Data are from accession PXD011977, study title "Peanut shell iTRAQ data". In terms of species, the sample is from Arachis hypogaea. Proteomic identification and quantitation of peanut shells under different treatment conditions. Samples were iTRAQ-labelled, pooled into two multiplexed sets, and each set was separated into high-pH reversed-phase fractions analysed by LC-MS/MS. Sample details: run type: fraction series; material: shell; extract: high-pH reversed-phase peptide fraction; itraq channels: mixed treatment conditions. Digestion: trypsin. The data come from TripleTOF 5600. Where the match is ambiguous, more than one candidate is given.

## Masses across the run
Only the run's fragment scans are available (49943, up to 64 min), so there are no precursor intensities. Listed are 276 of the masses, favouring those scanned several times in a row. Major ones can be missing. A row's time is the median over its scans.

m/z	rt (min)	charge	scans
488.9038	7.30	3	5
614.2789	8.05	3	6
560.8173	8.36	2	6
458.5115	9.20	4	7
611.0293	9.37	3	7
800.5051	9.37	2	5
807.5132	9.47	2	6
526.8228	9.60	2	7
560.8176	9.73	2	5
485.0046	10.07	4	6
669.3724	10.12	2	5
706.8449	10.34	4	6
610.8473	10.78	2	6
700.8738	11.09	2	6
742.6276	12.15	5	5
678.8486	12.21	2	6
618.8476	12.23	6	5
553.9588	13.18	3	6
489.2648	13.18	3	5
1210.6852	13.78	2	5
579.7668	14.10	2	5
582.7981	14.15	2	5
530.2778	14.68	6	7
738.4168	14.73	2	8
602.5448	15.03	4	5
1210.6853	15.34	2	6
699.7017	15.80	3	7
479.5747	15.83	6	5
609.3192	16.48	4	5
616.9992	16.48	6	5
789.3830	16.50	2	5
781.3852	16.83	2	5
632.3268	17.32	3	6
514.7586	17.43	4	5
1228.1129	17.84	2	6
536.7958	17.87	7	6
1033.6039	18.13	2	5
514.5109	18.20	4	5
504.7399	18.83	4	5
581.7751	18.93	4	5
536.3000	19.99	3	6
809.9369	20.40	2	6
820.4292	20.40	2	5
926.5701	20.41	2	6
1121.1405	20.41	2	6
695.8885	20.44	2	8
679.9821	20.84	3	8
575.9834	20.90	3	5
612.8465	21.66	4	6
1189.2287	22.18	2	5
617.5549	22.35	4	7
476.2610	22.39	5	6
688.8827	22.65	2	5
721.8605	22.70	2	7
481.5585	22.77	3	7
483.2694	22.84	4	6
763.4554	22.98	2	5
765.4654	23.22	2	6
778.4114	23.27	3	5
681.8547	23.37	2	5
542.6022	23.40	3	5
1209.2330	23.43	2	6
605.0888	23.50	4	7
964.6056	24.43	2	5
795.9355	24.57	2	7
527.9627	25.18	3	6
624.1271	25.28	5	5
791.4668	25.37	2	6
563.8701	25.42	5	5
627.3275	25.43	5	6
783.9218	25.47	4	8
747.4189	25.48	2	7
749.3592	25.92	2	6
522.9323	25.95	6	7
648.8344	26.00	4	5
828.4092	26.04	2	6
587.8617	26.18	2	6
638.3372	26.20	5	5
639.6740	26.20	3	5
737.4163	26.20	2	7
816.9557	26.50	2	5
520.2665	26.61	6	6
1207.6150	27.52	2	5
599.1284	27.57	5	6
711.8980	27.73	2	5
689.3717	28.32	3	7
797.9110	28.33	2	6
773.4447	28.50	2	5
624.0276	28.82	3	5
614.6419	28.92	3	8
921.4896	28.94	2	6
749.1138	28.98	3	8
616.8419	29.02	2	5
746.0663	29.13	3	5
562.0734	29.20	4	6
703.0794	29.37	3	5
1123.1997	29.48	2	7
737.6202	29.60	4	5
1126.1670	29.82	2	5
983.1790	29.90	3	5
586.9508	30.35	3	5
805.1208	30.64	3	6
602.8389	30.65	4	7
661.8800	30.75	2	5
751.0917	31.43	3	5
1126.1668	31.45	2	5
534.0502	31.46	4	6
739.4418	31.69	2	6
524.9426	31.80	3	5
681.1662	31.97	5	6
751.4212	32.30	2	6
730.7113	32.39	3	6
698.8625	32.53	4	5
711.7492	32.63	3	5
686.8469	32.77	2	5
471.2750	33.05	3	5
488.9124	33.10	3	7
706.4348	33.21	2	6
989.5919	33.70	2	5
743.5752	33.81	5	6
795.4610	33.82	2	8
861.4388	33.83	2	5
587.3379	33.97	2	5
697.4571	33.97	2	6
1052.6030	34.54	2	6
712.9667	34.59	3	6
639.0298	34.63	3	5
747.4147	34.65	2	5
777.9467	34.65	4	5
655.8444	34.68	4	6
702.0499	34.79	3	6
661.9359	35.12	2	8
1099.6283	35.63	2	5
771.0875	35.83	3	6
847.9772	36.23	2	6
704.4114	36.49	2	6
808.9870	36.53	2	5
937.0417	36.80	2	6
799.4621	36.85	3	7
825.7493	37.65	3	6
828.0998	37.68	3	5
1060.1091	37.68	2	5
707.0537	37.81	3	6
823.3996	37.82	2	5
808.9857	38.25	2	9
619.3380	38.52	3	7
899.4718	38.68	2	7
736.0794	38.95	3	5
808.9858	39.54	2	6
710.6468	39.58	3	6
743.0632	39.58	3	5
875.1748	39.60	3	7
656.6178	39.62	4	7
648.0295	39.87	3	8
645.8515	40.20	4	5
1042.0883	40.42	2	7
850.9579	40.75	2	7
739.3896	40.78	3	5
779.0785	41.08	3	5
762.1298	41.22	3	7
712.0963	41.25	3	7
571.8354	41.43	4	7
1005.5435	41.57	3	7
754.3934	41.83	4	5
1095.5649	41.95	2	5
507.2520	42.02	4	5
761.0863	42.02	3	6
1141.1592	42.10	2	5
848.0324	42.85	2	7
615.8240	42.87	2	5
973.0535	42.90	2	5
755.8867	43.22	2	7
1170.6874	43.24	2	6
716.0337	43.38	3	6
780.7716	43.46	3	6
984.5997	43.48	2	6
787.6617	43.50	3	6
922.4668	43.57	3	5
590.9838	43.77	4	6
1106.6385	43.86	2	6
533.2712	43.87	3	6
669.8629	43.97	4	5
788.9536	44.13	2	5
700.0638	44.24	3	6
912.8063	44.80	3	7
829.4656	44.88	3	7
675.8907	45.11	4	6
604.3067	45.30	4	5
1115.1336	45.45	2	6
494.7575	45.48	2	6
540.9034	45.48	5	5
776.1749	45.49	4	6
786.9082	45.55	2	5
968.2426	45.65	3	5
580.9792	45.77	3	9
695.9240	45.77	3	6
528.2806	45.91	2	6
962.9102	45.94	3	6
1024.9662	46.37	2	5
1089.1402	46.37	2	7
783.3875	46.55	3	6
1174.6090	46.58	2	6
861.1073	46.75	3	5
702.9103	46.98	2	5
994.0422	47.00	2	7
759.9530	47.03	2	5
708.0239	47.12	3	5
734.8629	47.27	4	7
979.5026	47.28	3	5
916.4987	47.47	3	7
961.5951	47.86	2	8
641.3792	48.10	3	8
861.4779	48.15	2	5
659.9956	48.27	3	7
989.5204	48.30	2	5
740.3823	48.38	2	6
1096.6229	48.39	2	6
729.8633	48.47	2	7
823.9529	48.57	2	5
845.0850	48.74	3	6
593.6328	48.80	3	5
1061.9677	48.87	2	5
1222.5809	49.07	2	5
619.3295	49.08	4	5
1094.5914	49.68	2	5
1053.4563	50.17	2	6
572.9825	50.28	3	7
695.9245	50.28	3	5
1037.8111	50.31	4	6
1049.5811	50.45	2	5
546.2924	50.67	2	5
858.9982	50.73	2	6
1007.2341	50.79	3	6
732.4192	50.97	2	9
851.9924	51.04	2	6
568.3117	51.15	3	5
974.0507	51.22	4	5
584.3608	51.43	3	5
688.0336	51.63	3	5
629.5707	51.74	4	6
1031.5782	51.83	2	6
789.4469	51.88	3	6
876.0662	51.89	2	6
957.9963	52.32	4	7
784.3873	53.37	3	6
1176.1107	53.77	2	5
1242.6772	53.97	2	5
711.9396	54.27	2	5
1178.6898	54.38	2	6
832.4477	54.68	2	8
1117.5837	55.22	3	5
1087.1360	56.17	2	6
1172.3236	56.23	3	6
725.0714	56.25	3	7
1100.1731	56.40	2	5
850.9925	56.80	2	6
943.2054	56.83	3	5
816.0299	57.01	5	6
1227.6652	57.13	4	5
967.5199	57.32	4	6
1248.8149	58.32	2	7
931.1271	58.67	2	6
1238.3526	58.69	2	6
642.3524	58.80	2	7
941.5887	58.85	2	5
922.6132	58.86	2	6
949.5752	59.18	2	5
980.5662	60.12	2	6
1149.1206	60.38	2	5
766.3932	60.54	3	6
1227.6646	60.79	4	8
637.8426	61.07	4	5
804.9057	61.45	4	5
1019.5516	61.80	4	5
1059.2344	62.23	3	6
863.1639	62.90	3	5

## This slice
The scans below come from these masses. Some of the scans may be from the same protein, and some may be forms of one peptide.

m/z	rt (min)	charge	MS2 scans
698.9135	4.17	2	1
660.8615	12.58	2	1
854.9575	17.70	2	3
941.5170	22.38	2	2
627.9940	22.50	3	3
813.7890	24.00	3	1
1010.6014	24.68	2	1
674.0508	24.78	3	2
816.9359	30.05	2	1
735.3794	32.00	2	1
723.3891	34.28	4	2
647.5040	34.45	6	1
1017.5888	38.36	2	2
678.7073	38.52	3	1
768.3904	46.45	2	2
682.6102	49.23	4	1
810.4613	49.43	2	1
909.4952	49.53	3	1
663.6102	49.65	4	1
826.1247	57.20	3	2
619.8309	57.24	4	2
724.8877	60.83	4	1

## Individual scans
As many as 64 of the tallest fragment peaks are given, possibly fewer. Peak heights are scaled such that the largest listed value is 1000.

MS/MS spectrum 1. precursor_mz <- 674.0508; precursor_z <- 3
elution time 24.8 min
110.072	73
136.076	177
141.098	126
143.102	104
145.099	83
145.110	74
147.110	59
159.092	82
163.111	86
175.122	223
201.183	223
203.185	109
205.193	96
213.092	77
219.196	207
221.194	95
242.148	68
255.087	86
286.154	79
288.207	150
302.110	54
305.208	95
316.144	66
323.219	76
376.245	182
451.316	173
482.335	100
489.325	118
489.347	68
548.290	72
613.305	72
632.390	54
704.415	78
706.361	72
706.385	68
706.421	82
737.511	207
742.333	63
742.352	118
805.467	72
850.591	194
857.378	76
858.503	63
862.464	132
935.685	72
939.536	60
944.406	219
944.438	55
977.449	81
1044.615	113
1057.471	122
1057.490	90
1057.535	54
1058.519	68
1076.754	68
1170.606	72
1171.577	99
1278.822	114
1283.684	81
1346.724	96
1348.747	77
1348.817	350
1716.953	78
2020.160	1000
Peak labels:
* 175.122 = y1 +R
* 613.305 = y4 +YFQ
* 742.352 = y5 +E
* 857.378 = y6 +D
* 944.406 = y7 +S
* 1057.490 = y8 +I
* 1283.684 = y10 +LI
* 737.511 = b1 +(itraq8)-K(itraq8)
* 850.591 = b2 +L
* 482.335 = b3(2+) +I
* 1076.754 = b4 +I
* 1278.822 = b6 +SD
* 286.154 = y2-NH3
* 935.685 = a3
* 2020.160 = parent
* 136.076 = Y immonium
Top hit: (itraq8)-K(itraq8)LIISDEYFQR 0.99
Source protein: DNA replication licensing factor MCM6 (Ahy_A04g020726, A0A445DIN1)

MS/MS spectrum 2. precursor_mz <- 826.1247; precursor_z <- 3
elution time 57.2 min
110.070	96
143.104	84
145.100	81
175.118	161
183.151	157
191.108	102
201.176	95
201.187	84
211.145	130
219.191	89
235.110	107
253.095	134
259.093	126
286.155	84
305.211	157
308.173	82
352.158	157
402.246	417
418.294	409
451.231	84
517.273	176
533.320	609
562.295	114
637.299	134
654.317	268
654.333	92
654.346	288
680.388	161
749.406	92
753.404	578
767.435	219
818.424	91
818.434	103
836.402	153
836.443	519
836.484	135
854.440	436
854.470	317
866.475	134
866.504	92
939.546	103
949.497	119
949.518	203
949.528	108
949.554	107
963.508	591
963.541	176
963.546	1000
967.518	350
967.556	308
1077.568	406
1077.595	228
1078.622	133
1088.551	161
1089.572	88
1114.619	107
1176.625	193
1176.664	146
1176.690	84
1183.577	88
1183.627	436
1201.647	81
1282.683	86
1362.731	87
Peak labels:
* 175.118 = y1 +R
* 402.246 = y3 +VQ
* 517.273 = y4 +D
* 654.333 = y5 +H
* 753.404 = y6 +V
* 866.475 = y7 +I
* 963.541 = y8 +P
* 1077.568 = y9 +N
* 1176.664 = y10 +V
* 1362.731 = y12 +SV
* 418.294 = b1 +(itraq8)-I
* 533.320 = b2 +D
* 680.388 = b3 +F
* 767.435 = b4 +S
* 854.470 = b5 +S
* 967.556 = b6 +I
* 1114.619 = b7 +F
* 1201.647 = b8 +S
* 286.155 = y2-NH3
* 637.299 = y5-NH3
* 963.508 = y17-H2O(2+)
* 749.406 = b4-H2O
* 836.443 = b5-H2O
* 949.528 = b6-H2O
* 1183.627 = b8-H2O
* 1282.683 = b9-H2O
* 939.546 = a6
* 183.151 = PI-CO internal
* 211.145 = PI internal
* 235.110 = FS internal
* 253.095 = HD internal
* 451.231 = VHDV internal
* 562.295 = PIVHD internal
* 110.070 = H immonium
* 305.211 = cleaved tag
Top hit: (itraq8)-IDFSSIFSVVNPIVHDVQR 0.99
Source protein: Histidinol dehydrogenase, chloroplastic (Ahy_Scaffold6g107860, A0A444WPM8)

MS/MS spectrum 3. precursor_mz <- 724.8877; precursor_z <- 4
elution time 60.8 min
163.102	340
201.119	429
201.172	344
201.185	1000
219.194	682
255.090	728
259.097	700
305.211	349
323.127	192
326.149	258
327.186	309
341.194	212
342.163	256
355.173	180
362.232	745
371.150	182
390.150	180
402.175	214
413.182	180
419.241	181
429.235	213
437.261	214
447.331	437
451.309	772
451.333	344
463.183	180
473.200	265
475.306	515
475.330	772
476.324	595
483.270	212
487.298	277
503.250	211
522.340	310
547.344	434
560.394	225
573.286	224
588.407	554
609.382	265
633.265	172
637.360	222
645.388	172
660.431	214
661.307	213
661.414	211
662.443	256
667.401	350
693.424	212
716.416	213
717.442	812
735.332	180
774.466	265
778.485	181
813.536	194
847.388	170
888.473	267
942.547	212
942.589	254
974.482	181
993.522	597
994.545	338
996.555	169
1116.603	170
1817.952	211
Peak labels: no assignments
Top hit: unassigned

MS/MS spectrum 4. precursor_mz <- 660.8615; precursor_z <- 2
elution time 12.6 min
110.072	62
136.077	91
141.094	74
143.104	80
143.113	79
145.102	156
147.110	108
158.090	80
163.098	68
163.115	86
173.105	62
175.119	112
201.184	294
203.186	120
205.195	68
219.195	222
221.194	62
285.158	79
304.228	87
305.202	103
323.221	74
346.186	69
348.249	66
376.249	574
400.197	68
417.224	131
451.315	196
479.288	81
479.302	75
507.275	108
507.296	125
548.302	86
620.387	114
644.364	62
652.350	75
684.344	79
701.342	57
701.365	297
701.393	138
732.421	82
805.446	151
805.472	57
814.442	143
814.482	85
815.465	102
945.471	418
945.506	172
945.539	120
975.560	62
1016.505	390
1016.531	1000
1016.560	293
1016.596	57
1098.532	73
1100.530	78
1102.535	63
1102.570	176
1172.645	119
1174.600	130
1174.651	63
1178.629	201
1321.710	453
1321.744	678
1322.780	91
Peak labels:
* 175.119 = y1 +R
* 346.186 = y4 +GGG
* 417.224 = y5 +A
* 701.365 = y8 +GQV
* 814.442 = y9 +I
* 945.506 = y10 +M
* 376.249 = b1 +(itraq8)-A
* 507.296 = b2 +M
* 805.446 = b5 +IGQ
* 975.560 = b7 +VA
* 158.090 = y1-NH3
* 400.197 = y5-NH3
* 684.344 = y8-NH3
* 348.249 = a1
* 479.302 = a2
* 652.350 = parent-NH3(2+)
Top hit: (itraq8)-AMIGQVAGGGR 0.99
Source protein: Uncharacterized protein (Ahy_B05g079222, A0A444Z989)

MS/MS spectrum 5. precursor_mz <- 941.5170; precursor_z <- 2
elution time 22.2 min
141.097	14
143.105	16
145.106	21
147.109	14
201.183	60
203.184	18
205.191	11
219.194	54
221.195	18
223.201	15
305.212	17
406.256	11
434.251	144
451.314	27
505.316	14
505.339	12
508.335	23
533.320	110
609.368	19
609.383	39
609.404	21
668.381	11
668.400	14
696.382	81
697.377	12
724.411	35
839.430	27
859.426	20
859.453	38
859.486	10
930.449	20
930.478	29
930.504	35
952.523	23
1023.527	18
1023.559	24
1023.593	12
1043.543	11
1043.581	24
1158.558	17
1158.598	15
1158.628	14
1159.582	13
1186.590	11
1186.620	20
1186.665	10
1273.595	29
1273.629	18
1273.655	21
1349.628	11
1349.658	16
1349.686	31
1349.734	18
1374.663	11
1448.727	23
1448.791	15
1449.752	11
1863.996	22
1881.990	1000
Peak labels:
* 451.314 = y1 +K(itraq8)
* 508.335 = y2 +G
* 609.383 = y3 +T
* 724.411 = y4 +D
* 839.430 = y5 +D
* 952.523 = y6 +L
* 1023.559 = y7 +A
* 1186.620 = y8 +Y
* 1349.686 = y9 +Y
* 1448.727 = y10 +V
* 434.251 = b1 +(itraq8)-E
* 533.320 = b2 +V
* 696.382 = b3 +Y
* 859.453 = b4 +Y
* 930.478 = b5 +A
* 1043.581 = b6 +L
* 1158.598 = b7 +D
* 1273.629 = b8 +D
* 1374.663 = b9 +T
* 406.256 = a1
* 505.316 = a2
* 668.400 = a3
* 1881.990 = parent
* 305.212 = cleaved tag
Top hit: (itraq8)-EVYYALDDTGK(itraq8) 0.99
Source protein: a variant or close relative of Ketol-acid reductoisomerase, chloroplastic (Ahy_B02g057799, A0A445ADB6)

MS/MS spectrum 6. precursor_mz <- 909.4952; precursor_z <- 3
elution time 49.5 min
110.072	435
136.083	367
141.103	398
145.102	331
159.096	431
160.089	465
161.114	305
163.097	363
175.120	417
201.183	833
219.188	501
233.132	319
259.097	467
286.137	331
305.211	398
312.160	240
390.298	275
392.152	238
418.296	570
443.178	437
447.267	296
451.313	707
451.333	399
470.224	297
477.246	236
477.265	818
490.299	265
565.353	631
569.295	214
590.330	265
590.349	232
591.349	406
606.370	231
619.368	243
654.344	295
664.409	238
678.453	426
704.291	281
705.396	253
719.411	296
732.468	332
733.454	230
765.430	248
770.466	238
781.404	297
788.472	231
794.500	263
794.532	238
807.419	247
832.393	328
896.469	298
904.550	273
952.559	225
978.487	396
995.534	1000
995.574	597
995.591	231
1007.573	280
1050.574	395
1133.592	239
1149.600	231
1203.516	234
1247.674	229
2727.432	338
Peak labels:
* 175.120 = y1 +R
* 160.089 = y3(2+) +SG
* 995.574 = y10
* 418.296 = b1 +(itraq8)-L
* 678.453 = b3 +FL
* 904.550 = b5 +PE
* 390.298 = a1
* 110.072 = H immonium
Top hit: (itraq8)-LFLPEEEFGLDHPAANPLISGR 0.90
Source protein: Alpha/beta hydrolase fold-3 domain-containing protein (Ahy_A06g029812, A0A445CUC4)

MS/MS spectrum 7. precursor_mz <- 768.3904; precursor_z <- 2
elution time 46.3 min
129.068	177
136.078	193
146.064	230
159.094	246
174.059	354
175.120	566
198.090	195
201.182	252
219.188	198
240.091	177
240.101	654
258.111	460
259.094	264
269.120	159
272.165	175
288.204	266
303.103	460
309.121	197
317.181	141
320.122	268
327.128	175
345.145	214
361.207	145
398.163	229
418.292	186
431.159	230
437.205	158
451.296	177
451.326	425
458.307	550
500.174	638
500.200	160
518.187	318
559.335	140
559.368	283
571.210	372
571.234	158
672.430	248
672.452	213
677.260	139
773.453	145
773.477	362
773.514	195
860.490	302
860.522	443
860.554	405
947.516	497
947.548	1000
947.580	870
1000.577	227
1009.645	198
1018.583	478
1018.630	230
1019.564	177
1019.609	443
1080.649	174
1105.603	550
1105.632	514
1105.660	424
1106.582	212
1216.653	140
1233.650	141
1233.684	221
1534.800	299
Peak labels:
* 175.120 = y1 +R
* 288.204 = y2 +L
* 458.307 = y4 +GL
* 672.430 = y6 +LT
* 773.477 = y7 +T
* 860.522 = y8 +S
* 947.548 = y9 +S
* 1018.583 = y10 +A
* 1105.632 = y11 +S
* 1233.684 = y12 +Q
* 174.059 = b1 +(ac)-M
* 303.103 = b2 +E
* 431.159 = b3 +Q
* 518.187 = b4 +S
* 1000.577 = y10-H2O
* 1216.653 = y12-NH3
* 500.174 = b4-H2O
* 571.210 = b5-H2O
* 146.064 = a1
Top hit: (ac)-MEQSASSTLTGLLR 0.99
Source protein: Oxalate--CoA ligase (Ahy_A05g021966, A0A445CZ64)

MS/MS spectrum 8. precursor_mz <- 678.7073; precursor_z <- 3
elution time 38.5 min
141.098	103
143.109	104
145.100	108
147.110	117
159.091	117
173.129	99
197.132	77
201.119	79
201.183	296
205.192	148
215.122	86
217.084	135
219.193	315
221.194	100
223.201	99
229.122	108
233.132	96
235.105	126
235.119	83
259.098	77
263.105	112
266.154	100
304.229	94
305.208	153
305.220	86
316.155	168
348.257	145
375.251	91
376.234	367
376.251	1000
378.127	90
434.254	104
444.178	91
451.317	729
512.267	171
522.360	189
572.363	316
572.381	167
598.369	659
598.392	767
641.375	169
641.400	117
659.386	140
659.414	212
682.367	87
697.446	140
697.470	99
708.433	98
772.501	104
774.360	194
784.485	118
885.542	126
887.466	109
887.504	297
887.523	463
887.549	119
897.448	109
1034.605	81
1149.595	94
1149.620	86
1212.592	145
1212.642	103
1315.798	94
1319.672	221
Peak labels:
* 451.317 = y1 +K(itraq8)
* 598.392 = y2 +F
* 697.446 = y3 +V
* 784.485 = y4 +S
* 885.542 = y5 +T
* 376.251 = b1 +(itraq8)-A
* 572.363 = b3 +PV
* 659.414 = b4 +S
* 772.501 = b5 +L
* 887.523 = b6 +D
* 1034.605 = b7 +F
* 1149.620 = b8 +D
* 641.400 = b4-H2O
* 1319.672 = b10-H2O
* 348.257 = a1
* 316.155 = SLD internal
Top hit: (itraq8)-APVSLDFDTSVFK(itraq8) 0.99
Source protein: Ketol-acid reductoisomerase, chloroplastic (Ahy_B02g057799, A0A445ADB6)

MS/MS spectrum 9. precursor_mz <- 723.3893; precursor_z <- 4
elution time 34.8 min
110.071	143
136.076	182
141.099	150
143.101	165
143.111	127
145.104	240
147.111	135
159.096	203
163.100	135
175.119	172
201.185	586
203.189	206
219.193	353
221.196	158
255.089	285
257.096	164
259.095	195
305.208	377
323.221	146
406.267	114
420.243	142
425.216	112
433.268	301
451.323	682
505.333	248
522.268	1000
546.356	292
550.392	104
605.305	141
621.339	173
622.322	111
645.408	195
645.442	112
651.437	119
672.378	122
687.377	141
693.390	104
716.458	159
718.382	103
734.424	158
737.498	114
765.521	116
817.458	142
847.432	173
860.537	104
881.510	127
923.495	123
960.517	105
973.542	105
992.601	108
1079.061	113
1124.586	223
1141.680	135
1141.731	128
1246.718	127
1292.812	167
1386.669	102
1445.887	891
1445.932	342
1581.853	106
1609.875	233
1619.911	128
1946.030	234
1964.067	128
Peak labels:
* 175.119 = y1 +R
* 425.216 = y3 +SY
* 522.268 = y4 +P
* 621.339 = y5 +V
* 734.424 = y6 +L
* 1124.586 = y10
* 1386.669 = y12 +N(deam)F
* 433.268 = b1 +(itraq8)-Q
* 546.356 = b2 +L
* 716.458 = b4 +VA
* 1292.812 = b7 +SGK(itraq8)
* 1619.911 = b10 +PDN(deam)
* 1079.061 = b15(2+)
* 136.076 = Y immonium
Top hit: (itraq8)-QLVASGK(itraq8)PDN(deam)FGGEFLVPSYR 0.95
Source protein: 33 kDa subunit of oxygen evolving system of photosystem II (Ahy_A01g004653, A0A445EWR5)

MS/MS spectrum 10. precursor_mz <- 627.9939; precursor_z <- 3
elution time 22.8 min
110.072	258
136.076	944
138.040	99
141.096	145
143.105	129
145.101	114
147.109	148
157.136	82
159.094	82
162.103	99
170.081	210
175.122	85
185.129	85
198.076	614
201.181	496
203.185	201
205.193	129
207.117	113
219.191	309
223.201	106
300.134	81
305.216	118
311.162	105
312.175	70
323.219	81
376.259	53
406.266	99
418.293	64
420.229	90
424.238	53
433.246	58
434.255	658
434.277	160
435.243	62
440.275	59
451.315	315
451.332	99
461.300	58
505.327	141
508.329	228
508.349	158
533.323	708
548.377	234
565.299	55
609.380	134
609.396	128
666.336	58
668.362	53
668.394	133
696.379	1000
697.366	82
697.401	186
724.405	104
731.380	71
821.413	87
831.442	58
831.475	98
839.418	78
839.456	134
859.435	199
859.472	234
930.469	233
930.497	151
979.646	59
Same neutral mass as scan 5, in a different charge state. Recurring here: scan 5's b1, b2, b3, b4, b5, y1, y3 and y4.
Peak labels:
* 451.315 = y1 +K(itraq8)
* 508.349 = y2 +G
* 609.380 = y3 +T
* 724.405 = y4 +D
* 839.456 = y5 +D
* 420.229 = y5(2+)
* 434.255 = b1 +(itraq8)-E
* 533.323 = b2 +V
* 696.379 = b3 +Y
* 859.435 = b4 +Y
* 930.497 = b5 +A
* 666.336 = y9-H2O(2+)
* 406.266 = a1
* 505.327 = a2
* 668.394 = a3
* 185.129 = AL internal
* 136.076 = Y immonium
Top hit: (itraq8)-EVYYALDDTGK(itraq8) 0.99
Source protein: a variant or close relative of Ketol-acid reductoisomerase, chloroplastic (Ahy_B02g057799, A0A445ADB6)

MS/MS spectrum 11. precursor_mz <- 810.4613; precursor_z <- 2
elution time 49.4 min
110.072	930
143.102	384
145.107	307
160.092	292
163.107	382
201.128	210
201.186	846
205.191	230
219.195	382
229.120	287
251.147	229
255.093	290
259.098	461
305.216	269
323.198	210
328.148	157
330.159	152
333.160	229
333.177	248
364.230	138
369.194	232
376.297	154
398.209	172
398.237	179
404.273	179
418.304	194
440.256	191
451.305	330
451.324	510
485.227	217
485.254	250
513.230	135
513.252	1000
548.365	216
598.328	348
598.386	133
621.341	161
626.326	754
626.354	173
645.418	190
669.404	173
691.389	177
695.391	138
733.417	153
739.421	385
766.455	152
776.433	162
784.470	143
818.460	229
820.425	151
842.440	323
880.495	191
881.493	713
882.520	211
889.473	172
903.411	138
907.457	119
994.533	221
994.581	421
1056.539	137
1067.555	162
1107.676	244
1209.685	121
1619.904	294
Peak labels:
* 451.324 = y1 +K(itraq8)
* 598.386 = y2 +F
* 881.493 = y5 +PDA
* 994.581 = y6 +L
* 1107.676 = y7 +L
* 229.120 = b2 +DL
* 513.252 = b4 +FH
* 626.326 = b5 +L
* 739.421 = b6 +L
* 766.455 = y4-H2O
* 818.460 = b7-H2O
* 485.254 = a4
* 110.072 = H immonium
* 305.216 = cleaved tag
Top hit: DLFHLLPDAFK(itraq8) 0.99
Source protein: Ketol-acid reductoisomerase, chloroplastic (Ahy_B02g057799, A0A445ADB6)

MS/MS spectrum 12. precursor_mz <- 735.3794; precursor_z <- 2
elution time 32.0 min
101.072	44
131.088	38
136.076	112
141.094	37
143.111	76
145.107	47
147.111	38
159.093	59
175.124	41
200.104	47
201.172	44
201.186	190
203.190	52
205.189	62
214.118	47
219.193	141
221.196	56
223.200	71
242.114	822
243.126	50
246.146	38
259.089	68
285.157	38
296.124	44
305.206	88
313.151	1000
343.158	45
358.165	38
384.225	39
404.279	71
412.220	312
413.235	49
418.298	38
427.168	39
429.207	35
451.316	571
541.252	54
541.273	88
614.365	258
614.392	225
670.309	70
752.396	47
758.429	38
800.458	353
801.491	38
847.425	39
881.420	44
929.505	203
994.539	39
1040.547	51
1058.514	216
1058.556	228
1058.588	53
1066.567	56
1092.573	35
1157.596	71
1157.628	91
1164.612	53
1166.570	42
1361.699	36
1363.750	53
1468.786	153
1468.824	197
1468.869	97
Peak labels:
* 451.316 = y1 +K(itraq8)
* 614.392 = y2 +Y
* 800.458 = y3 +W
* 929.505 = y4 +E
* 1058.556 = y5 +E
* 1157.628 = y6 +V
* 242.114 = b2 +(ac)-AQ
* 313.151 = b3 +A
* 412.220 = b4 +V
* 541.252 = b5 +E
* 670.309 = b6 +E
* 1040.547 = y5-H2O
* 296.124 = b3-NH3
* 214.118 = a2
* 285.157 = a3
* 384.225 = a4
* 200.104 = QA internal
* 101.072 = Q immonium
* 136.076 = Y immonium
* 159.093 = W immonium
Top hit: (ac)-AQAVEEWYK(itraq8) 0.99
Source protein: Derlin (Ahy_A04g021239, A0A444ZCL7)

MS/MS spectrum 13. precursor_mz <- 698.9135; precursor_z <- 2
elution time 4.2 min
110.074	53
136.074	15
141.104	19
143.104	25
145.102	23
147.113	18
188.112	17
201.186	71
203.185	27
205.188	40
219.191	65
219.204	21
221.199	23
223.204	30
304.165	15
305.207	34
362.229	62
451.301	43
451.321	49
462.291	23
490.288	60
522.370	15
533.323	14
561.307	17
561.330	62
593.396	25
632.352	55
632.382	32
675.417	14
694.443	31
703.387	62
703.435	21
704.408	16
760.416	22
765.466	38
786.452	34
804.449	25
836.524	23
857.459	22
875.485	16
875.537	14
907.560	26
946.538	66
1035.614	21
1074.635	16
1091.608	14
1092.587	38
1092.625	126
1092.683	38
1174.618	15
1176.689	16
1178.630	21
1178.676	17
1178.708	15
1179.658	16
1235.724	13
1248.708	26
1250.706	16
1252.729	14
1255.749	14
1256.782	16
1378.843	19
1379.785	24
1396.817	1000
Peak labels:
* 451.321 = y1 +K(itraq8)
* 593.396 = y3 +AA
* 694.443 = y4 +T
* 765.466 = y5 +A
* 836.524 = y6 +A
* 907.560 = y7 +A
* 1035.614 = y8 +Q
* 362.229 = b1 +(itraq8)-G
* 490.288 = b2 +Q
* 561.330 = b3 +A
* 804.449 = b6 +AAT
* 875.485 = b7 +A
* 946.538 = b8 +A
* 786.452 = b6-H2O
* 462.291 = a2
Top hit: (itraq8)-GQAAATAAK(itraq8) 0.99
Source protein: Uncharacterized protein (Ahy_B05g079222, A0A444Z989)

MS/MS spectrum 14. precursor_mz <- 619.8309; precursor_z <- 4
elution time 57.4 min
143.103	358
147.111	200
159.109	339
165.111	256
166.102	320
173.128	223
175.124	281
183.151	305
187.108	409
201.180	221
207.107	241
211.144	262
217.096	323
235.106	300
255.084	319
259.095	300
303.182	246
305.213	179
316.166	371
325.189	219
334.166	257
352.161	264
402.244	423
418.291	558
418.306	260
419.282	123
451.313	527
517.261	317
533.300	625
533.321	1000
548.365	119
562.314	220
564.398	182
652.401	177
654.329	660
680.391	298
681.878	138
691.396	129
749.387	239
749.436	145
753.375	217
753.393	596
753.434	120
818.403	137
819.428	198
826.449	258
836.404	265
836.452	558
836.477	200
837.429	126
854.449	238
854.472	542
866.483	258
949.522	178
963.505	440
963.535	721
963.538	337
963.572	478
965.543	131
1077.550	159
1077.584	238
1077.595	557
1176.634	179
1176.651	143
Same neutral mass as scan 2, in a different charge state and at about the same time. Shared peaks include scan 2's b3, y3, y5, y6, y7, y8, y9 and y10.
Peak labels:
* 303.182 = y2 +QR
* 402.244 = y3 +V
* 654.329 = y5 +HD
* 753.393 = y6 +V
* 866.483 = y7 +I
* 963.538 = y8 +P
* 1077.584 = y9 +N
* 1176.651 = y10 +V
* 681.878 = y12(2+) +SV
* 418.291 = b1 +(itraq8)-I
* 533.321 = b2 +D
* 680.391 = b3 +F
* 854.449 = b5 +SS
* 963.505 = y17-H2O(2+)
* 836.452 = b5-H2O
* 949.522 = b6-H2O
* 652.401 = a3
* 325.189 = NPI internal
* 352.161 = VHD internal
* 305.213 = cleaved tag
Top hit: (itraq8)-IDFSSIFSVVNPIVHDVQR 0.99
Source protein: Histidinol dehydrogenase, chloroplastic (Ahy_Scaffold6g107860, A0A444WPM8)

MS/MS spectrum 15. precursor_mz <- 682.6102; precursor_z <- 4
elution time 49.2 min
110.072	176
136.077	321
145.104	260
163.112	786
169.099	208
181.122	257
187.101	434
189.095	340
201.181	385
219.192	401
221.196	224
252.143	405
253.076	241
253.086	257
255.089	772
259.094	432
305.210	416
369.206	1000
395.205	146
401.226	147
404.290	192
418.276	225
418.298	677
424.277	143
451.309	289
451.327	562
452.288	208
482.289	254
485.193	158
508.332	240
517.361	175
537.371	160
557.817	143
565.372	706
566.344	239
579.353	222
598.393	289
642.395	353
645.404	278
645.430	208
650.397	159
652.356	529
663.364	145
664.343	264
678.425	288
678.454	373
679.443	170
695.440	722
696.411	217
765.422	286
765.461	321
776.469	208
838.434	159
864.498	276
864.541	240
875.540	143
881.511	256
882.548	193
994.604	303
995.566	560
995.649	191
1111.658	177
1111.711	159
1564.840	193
Peak labels:
* 642.395 = y6
* 995.566 = y10
* 1564.840 = y15
* 418.298 = b1 +(itraq8)-L
* 565.372 = b2 +F
* 678.454 = b3 +L
* 557.817 = y11-H2O(2+)
* 838.434 = y16-H2O(2+)
* 537.371 = a2
* 110.072 = H immonium
Top hit: (itraq8)-LFLPEEEFGLDHPAANPLISGR isolated at M+1 0.80
Source protein: Alpha/beta hydrolase fold-3 domain-containing protein (Ahy_A06g029812, A0A445CUC4), if the peptide is right

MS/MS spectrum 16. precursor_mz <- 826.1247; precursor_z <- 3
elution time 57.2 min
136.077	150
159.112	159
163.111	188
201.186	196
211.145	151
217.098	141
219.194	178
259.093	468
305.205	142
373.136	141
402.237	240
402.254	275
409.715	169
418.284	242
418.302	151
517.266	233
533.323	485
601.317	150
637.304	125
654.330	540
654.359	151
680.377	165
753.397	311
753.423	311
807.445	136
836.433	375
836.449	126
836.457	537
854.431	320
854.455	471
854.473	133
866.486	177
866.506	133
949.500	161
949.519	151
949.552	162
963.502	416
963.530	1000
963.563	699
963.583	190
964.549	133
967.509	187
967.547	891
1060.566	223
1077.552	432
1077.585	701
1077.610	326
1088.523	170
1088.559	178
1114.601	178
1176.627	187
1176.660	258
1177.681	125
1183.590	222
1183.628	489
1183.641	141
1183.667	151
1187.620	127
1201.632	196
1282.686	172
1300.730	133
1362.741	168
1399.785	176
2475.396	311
Same precursor as scan 2 and at about the same time. The peaks in common include scan 2's y4, y5, y6, y7, y8, y9, y10 and y12.
Peak labels:
* 402.254 = y3 +VQR
* 517.266 = y4 +D
* 654.330 = y5 +H
* 753.397 = y6 +V
* 866.486 = y7 +I
* 963.530 = y8 +P
* 1077.585 = y9 +N
* 1176.660 = y10 +V
* 1362.741 = y12 +SV
* 418.302 = b1 +(itraq8)-I
* 533.323 = b2 +D
* 854.455 = b5 +FSS
* 967.547 = b6 +I
* 1114.601 = b7 +F
* 1201.632 = b8 +S
* 1300.730 = b9 +V
* 1399.785 = b10 +V
* 637.304 = y5-NH3
* 1060.566 = y9-NH3
* 963.502 = y17-H2O(2+)
* 836.449 = b5-H2O
* 949.519 = b6-H2O
* 1183.628 = b8-H2O
* 1282.686 = b9-H2O
* 211.145 = PI internal
Top hit: (itraq8)-IDFSSIFSVVNPIVHDVQR 0.99
Source protein: Histidinol dehydrogenase, chloroplastic (Ahy_Scaffold6g107860, A0A444WPM8)

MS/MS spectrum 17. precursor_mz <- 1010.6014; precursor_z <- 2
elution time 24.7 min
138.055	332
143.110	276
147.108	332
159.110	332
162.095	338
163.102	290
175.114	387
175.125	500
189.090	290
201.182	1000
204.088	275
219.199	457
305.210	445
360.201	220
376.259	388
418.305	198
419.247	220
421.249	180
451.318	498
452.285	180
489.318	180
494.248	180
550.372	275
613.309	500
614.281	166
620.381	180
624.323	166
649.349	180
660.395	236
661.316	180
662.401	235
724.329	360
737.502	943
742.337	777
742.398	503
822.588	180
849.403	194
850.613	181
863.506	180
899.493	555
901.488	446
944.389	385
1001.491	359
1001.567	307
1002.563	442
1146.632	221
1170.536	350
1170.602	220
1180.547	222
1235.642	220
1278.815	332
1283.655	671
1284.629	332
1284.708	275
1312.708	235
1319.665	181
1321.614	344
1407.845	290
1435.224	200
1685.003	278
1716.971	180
The same neutral mass as scan 1, at another charge and at about the same time. The peaks in common include scan 1's b1, b6, y4, y5, y7 and y10.
Peak labels:
* 613.309 = y4
* 742.337 = y5 +E
* 944.389 = y7 +SD
* 1170.602 = y9 +II
* 1283.655 = y10 +L
* 737.502 = b1 +(itraq8)-K(itraq8)
* 850.613 = b2 +L
* 1278.815 = b6
* 1407.845 = b7 +E
* 724.329 = y5-H2O
* 822.588 = a2
* 1001.567 = parent-H2O(2+)
* 305.210 = cleaved tag
Top hit: (itraq8)-K(itraq8)LIISDEYFQR 0.90
Source protein: DNA replication licensing factor MCM6 (Ahy_A04g020726, A0A445DIN1)

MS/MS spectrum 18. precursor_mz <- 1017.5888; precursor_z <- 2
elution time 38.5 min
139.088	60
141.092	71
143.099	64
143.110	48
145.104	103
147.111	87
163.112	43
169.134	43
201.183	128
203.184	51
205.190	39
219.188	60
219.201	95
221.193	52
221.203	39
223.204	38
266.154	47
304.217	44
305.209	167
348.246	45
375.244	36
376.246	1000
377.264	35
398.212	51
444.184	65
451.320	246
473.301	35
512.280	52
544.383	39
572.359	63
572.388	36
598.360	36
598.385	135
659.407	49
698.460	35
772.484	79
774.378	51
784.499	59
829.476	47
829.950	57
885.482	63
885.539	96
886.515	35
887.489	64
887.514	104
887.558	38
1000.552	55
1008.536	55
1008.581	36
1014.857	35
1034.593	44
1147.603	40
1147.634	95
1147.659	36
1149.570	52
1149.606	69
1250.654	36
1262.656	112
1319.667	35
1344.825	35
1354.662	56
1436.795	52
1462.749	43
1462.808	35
Same neutral mass as scan 8, in a different charge state and at about the same time. Recurring here: that scan's b5, b6, b7, b8, y1, y2, y4 and y5.
Peak labels:
* 451.320 = y1 +K(itraq8)
* 598.385 = y2 +F
* 784.499 = y4 +SV
* 885.539 = y5 +T
* 1000.552 = y6 +D
* 1147.634 = y7 +F
* 1262.656 = y8 +D
* 1462.749 = y10 +SL
* 829.950 = y12(2+) +PV
* 376.246 = b1 +(itraq8)-A
* 473.301 = b2 +P
* 659.407 = b4 +VS
* 772.484 = b5 +L
* 887.514 = b6 +D
* 1034.593 = b7 +F
* 1149.606 = b8 +D
* 1250.654 = b9 +T
* 1319.667 = b10-H2O
* 544.383 = a3
* 1008.581 = parent-H2O(2+)
* 305.209 = cleaved tag
Top hit: (itraq8)-APVSLDFDTSVFK(itraq8) 0.99
Source protein: Ketol-acid reductoisomerase, chloroplastic (Ahy_B02g057799, A0A445ADB6)

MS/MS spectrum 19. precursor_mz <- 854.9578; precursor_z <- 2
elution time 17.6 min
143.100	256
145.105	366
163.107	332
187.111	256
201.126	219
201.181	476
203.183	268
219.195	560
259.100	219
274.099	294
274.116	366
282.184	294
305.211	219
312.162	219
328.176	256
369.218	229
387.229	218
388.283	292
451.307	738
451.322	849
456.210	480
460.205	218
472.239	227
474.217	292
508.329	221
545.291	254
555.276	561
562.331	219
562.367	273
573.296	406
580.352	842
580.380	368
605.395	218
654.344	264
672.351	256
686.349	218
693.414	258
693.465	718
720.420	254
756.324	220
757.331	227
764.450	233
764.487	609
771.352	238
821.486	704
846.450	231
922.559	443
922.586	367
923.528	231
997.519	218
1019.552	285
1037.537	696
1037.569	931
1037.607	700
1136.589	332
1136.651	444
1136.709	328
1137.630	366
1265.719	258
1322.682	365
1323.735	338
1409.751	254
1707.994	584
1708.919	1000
Peak labels:
* 451.322 = y1 +K(itraq8)
* 580.352 = y2 +E
* 764.487 = y4 +AI
* 922.559 = y6 +TG
* 1037.569 = y7 +D
* 1136.651 = y8 +V
* 1265.719 = y9 +E
* 1409.751 = y11 +SG
* 187.111 = b2 +VS
* 387.229 = b4 +LS
* 573.296 = b6 +GE
* 672.351 = b7 +V
* 1019.552 = y7-H2O
* 282.184 = b3-H2O
* 369.218 = b4-H2O
* 555.276 = b6-H2O
* 654.344 = b7-H2O
* 846.450 = parent-NH3(2+)
Top hit: VSLSGEVDTGAIEK(itraq8) 0.99
Source protein: Mitochondrial outer membrane protein porin (Ahy_A03g010952, A0A445DP69)

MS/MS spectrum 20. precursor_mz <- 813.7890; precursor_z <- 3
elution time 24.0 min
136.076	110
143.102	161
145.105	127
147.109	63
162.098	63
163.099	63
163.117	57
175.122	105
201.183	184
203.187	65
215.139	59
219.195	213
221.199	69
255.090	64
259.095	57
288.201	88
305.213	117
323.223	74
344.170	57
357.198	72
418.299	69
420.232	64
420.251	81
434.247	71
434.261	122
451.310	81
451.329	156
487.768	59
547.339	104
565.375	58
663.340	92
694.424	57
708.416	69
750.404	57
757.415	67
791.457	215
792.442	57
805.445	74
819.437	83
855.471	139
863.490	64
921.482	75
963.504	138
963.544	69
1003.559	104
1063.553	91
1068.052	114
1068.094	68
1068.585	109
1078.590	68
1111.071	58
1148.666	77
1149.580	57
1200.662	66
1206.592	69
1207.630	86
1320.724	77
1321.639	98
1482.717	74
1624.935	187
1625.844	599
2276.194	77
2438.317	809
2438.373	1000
Peak labels:
* 451.310 = y1 +K(itraq8)
* 1320.724 = y8
* 1003.559 = y15(2+)
* 434.261 = b1 +(itraq8)-E
* 547.339 = b2 +L
* 708.416 = y9-H2O(2+)
* 305.213 = cleaved tag
Top hit: (itraq8)-ELVSSDALENEREVLK(itraq8) 0.65 / (itraq8)-ELVC(cam)GHGERPVLRISRTR 0.10
Source protein: Elongation factor Ts, mitochondrial (EFTS, A0A444YYV6), if the peptide is right

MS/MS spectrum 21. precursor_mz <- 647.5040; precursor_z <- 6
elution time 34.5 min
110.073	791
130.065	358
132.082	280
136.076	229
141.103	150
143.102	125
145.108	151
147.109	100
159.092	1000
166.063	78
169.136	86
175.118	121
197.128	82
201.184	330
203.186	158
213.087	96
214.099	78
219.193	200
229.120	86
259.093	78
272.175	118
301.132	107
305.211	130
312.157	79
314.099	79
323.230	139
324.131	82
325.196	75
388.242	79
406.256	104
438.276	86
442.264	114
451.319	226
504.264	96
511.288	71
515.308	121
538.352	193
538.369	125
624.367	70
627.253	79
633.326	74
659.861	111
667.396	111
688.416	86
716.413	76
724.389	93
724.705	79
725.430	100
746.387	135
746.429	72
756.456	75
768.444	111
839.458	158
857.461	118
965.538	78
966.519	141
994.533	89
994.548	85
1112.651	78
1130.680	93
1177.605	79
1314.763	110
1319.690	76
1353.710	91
Peak labels:
* 451.319 = y1 +K(itraq8)
* 538.352 = y2 +S
* 667.396 = y3 +E
* 768.444 = y4 +T
* 442.264 = b1 +(itraq8)-H
* 994.533 = b7
* 659.861 = b10(2+) +PVQ
* 716.413 = b11(2+) +L
* 724.389 = b17(3+)
* 325.196 = y3-H2O(2+)
* 511.288 = b2-H2O
* 839.458 = b6-H2O
* 312.157 = PDV internal
* 688.416 = PVQLIH internal
* 110.073 = H immonium
* 136.076 = Y immonium
* 159.092 = W immonium
* 305.211 = cleaved tag
Top hit: (itraq8)-HSVGATHPVQLIHYNPDVLDESVLWTESK(itraq8) 0.90
Source protein: Ricin B lectin domain-containing protein (Ahy_B06g084328, A0A444YRM3)

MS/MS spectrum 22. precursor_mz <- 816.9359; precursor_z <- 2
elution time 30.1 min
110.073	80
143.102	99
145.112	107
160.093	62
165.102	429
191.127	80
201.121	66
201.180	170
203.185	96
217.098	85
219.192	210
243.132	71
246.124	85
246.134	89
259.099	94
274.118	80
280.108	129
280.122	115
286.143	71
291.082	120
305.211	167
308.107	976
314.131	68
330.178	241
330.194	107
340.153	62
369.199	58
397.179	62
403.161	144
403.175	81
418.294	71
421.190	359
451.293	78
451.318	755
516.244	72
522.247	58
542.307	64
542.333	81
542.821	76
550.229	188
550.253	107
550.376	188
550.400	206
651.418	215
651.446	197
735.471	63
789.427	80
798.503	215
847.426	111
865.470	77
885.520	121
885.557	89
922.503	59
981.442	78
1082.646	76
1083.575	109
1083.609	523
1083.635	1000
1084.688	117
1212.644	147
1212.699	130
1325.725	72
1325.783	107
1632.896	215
Peak labels:
* 451.318 = y1 +K(itraq8)
* 550.376 = y2 +V
* 651.446 = y3 +T
* 798.503 = y4 +F
* 885.520 = y5 +S
* 1083.635 = y7 +PT
* 1212.699 = y8 +E
* 1325.783 = y9 +L
* 308.107 = b2 +FC(cam)
* 421.190 = b3 +L
* 550.229 = b4 +E
* 403.175 = b3-H2O
* 280.108 = a2
* 201.121 = TV internal
* 243.132 = LE internal
* 305.211 = cleaved tag
Top hit: FC(cam)LEPTSFTVK(itraq8) 0.99
Source protein: 33 kDa subunit of oxygen evolving system of photosystem II (Ahy_A01g004653, A0A445EWR5)

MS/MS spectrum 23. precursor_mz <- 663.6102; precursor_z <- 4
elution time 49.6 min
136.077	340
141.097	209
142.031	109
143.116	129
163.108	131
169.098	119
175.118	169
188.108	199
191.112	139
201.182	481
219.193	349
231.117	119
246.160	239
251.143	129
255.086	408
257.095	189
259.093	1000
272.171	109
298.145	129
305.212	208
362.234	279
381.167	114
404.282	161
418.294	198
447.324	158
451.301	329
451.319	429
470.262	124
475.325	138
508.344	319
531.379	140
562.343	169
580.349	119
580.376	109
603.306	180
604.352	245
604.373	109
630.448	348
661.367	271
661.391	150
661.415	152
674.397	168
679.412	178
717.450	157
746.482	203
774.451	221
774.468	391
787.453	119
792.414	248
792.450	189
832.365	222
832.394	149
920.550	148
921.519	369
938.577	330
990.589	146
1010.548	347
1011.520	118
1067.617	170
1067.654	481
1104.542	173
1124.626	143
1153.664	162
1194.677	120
Peak labels: no assignments
Top hit: no confident match

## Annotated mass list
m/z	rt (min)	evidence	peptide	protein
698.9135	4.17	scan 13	(itraq8)-GQAAATAAK(itraq8)	Uncharacterized protein (A0A444Z989)
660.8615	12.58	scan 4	(itraq8)-AMIGQVAGGGR	Uncharacterized protein (A0A444Z989)
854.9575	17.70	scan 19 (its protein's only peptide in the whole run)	VSLSGEVDTGAIEK(itraq8)	Mitochondrial outer membrane protein porin (A0A445DP69) (rests on one peptide)
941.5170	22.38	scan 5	(itraq8)-EVYYALDDTGK(itraq8)	a variant or close relative of Ketol-acid reductoisomerase, chloroplastic (A0A445ADB6)
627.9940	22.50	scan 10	(itraq8)-EVYYALDDTGK(itraq8)	a variant or close relative of Ketol-acid reductoisomerase, chloroplastic (A0A445ADB6)
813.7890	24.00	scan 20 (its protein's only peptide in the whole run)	(itraq8)-ELVSSDALENEREVLK(itraq8) (uncertain)	EFTS, if the peptide is right (rests on one peptide)
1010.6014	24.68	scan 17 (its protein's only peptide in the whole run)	(itraq8)-K(itraq8)LIISDEYFQR	DNA replication licensing factor MCM6 (A0A445DIN1) (rests on one peptide)
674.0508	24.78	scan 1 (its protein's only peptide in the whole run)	(itraq8)-K(itraq8)LIISDEYFQR	DNA replication licensing factor MCM6 (A0A445DIN1) (rests on one peptide)
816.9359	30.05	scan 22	FC(cam)LEPTSFTVK(itraq8)	33 kDa subunit of oxygen evolving system of photosystem II (A0A445EWR5)
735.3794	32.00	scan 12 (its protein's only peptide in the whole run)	(ac)-AQAVEEWYK(itraq8)	Derlin (A0A444ZCL7) (rests on one peptide)
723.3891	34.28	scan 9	(itraq8)-QLVASGK(itraq8)PDN(deam)FGGEFLVPSYR	33 kDa subunit of oxygen evolving system of photosystem II (A0A445EWR5)
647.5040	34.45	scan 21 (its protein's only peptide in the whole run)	(itraq8)-HSVGATHPVQLIHYNPDVLDESVLWTESK(itraq8)	Ricin B lectin domain-containing protein (A0A444YRM3) (rests on one peptide)
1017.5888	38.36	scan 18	(itraq8)-APVSLDFDTSVFK(itraq8)	Ketol-acid reductoisomerase, chloroplastic (A0A445ADB6)
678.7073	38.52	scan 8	(itraq8)-APVSLDFDTSVFK(itraq8)	Ketol-acid reductoisomerase, chloroplastic (A0A445ADB6)
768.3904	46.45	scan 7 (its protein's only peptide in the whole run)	(ac)-MEQSASSTLTGLLR	Oxalate--CoA ligase (A0A445CZ64) (rests on one peptide)
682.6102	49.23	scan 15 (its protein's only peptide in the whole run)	(itraq8)-LFLPEEEFGLDHPAANPLISGR isolated at M+1 (uncertain)	Alpha/beta hydrolase fold-3 domain-containing protein (A0A445CUC4), if the peptide is right (rests on one peptide)
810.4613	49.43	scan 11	DLFHLLPDAFK(itraq8)	Ketol-acid reductoisomerase, chloroplastic (A0A445ADB6)
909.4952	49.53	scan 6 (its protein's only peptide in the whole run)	(itraq8)-LFLPEEEFGLDHPAANPLISGR	Alpha/beta hydrolase fold-3 domain-containing protein (A0A445CUC4) (rests on one peptide)
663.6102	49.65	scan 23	unknown	-
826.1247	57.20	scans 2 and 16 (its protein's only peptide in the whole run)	(itraq8)-IDFSSIFSVVNPIVHDVQR	Histidinol dehydrogenase, chloroplastic (A0A444WPM8) (rests on one peptide)
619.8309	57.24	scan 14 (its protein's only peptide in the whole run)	(itraq8)-IDFSSIFSVVNPIVHDVQR	Histidinol dehydrogenase, chloroplastic (A0A444WPM8) (rests on one peptide)
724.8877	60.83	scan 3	unknown	-

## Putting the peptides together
- Scans 4 and 13: 2 peptides of Uncharacterized protein (Ahy_B05g079222, A0A444Z989). These scans cover residues 164-174 and 248-256 of its 261 residues.
- Scans 5, 8, 10, 11 and 18: 3 peptides of Ketol-acid reductoisomerase, chloroplastic (Ahy_B02g057799, A0A445ADB6) or of its close relatives.
- Scans 9 and 22: 2 peptides of 33 kDa subunit of oxygen evolving system of photosystem II (Ahy_A01g004653, A0A445EWR5). These scans cover residues 136-146 and 217-237 of its 333 residues.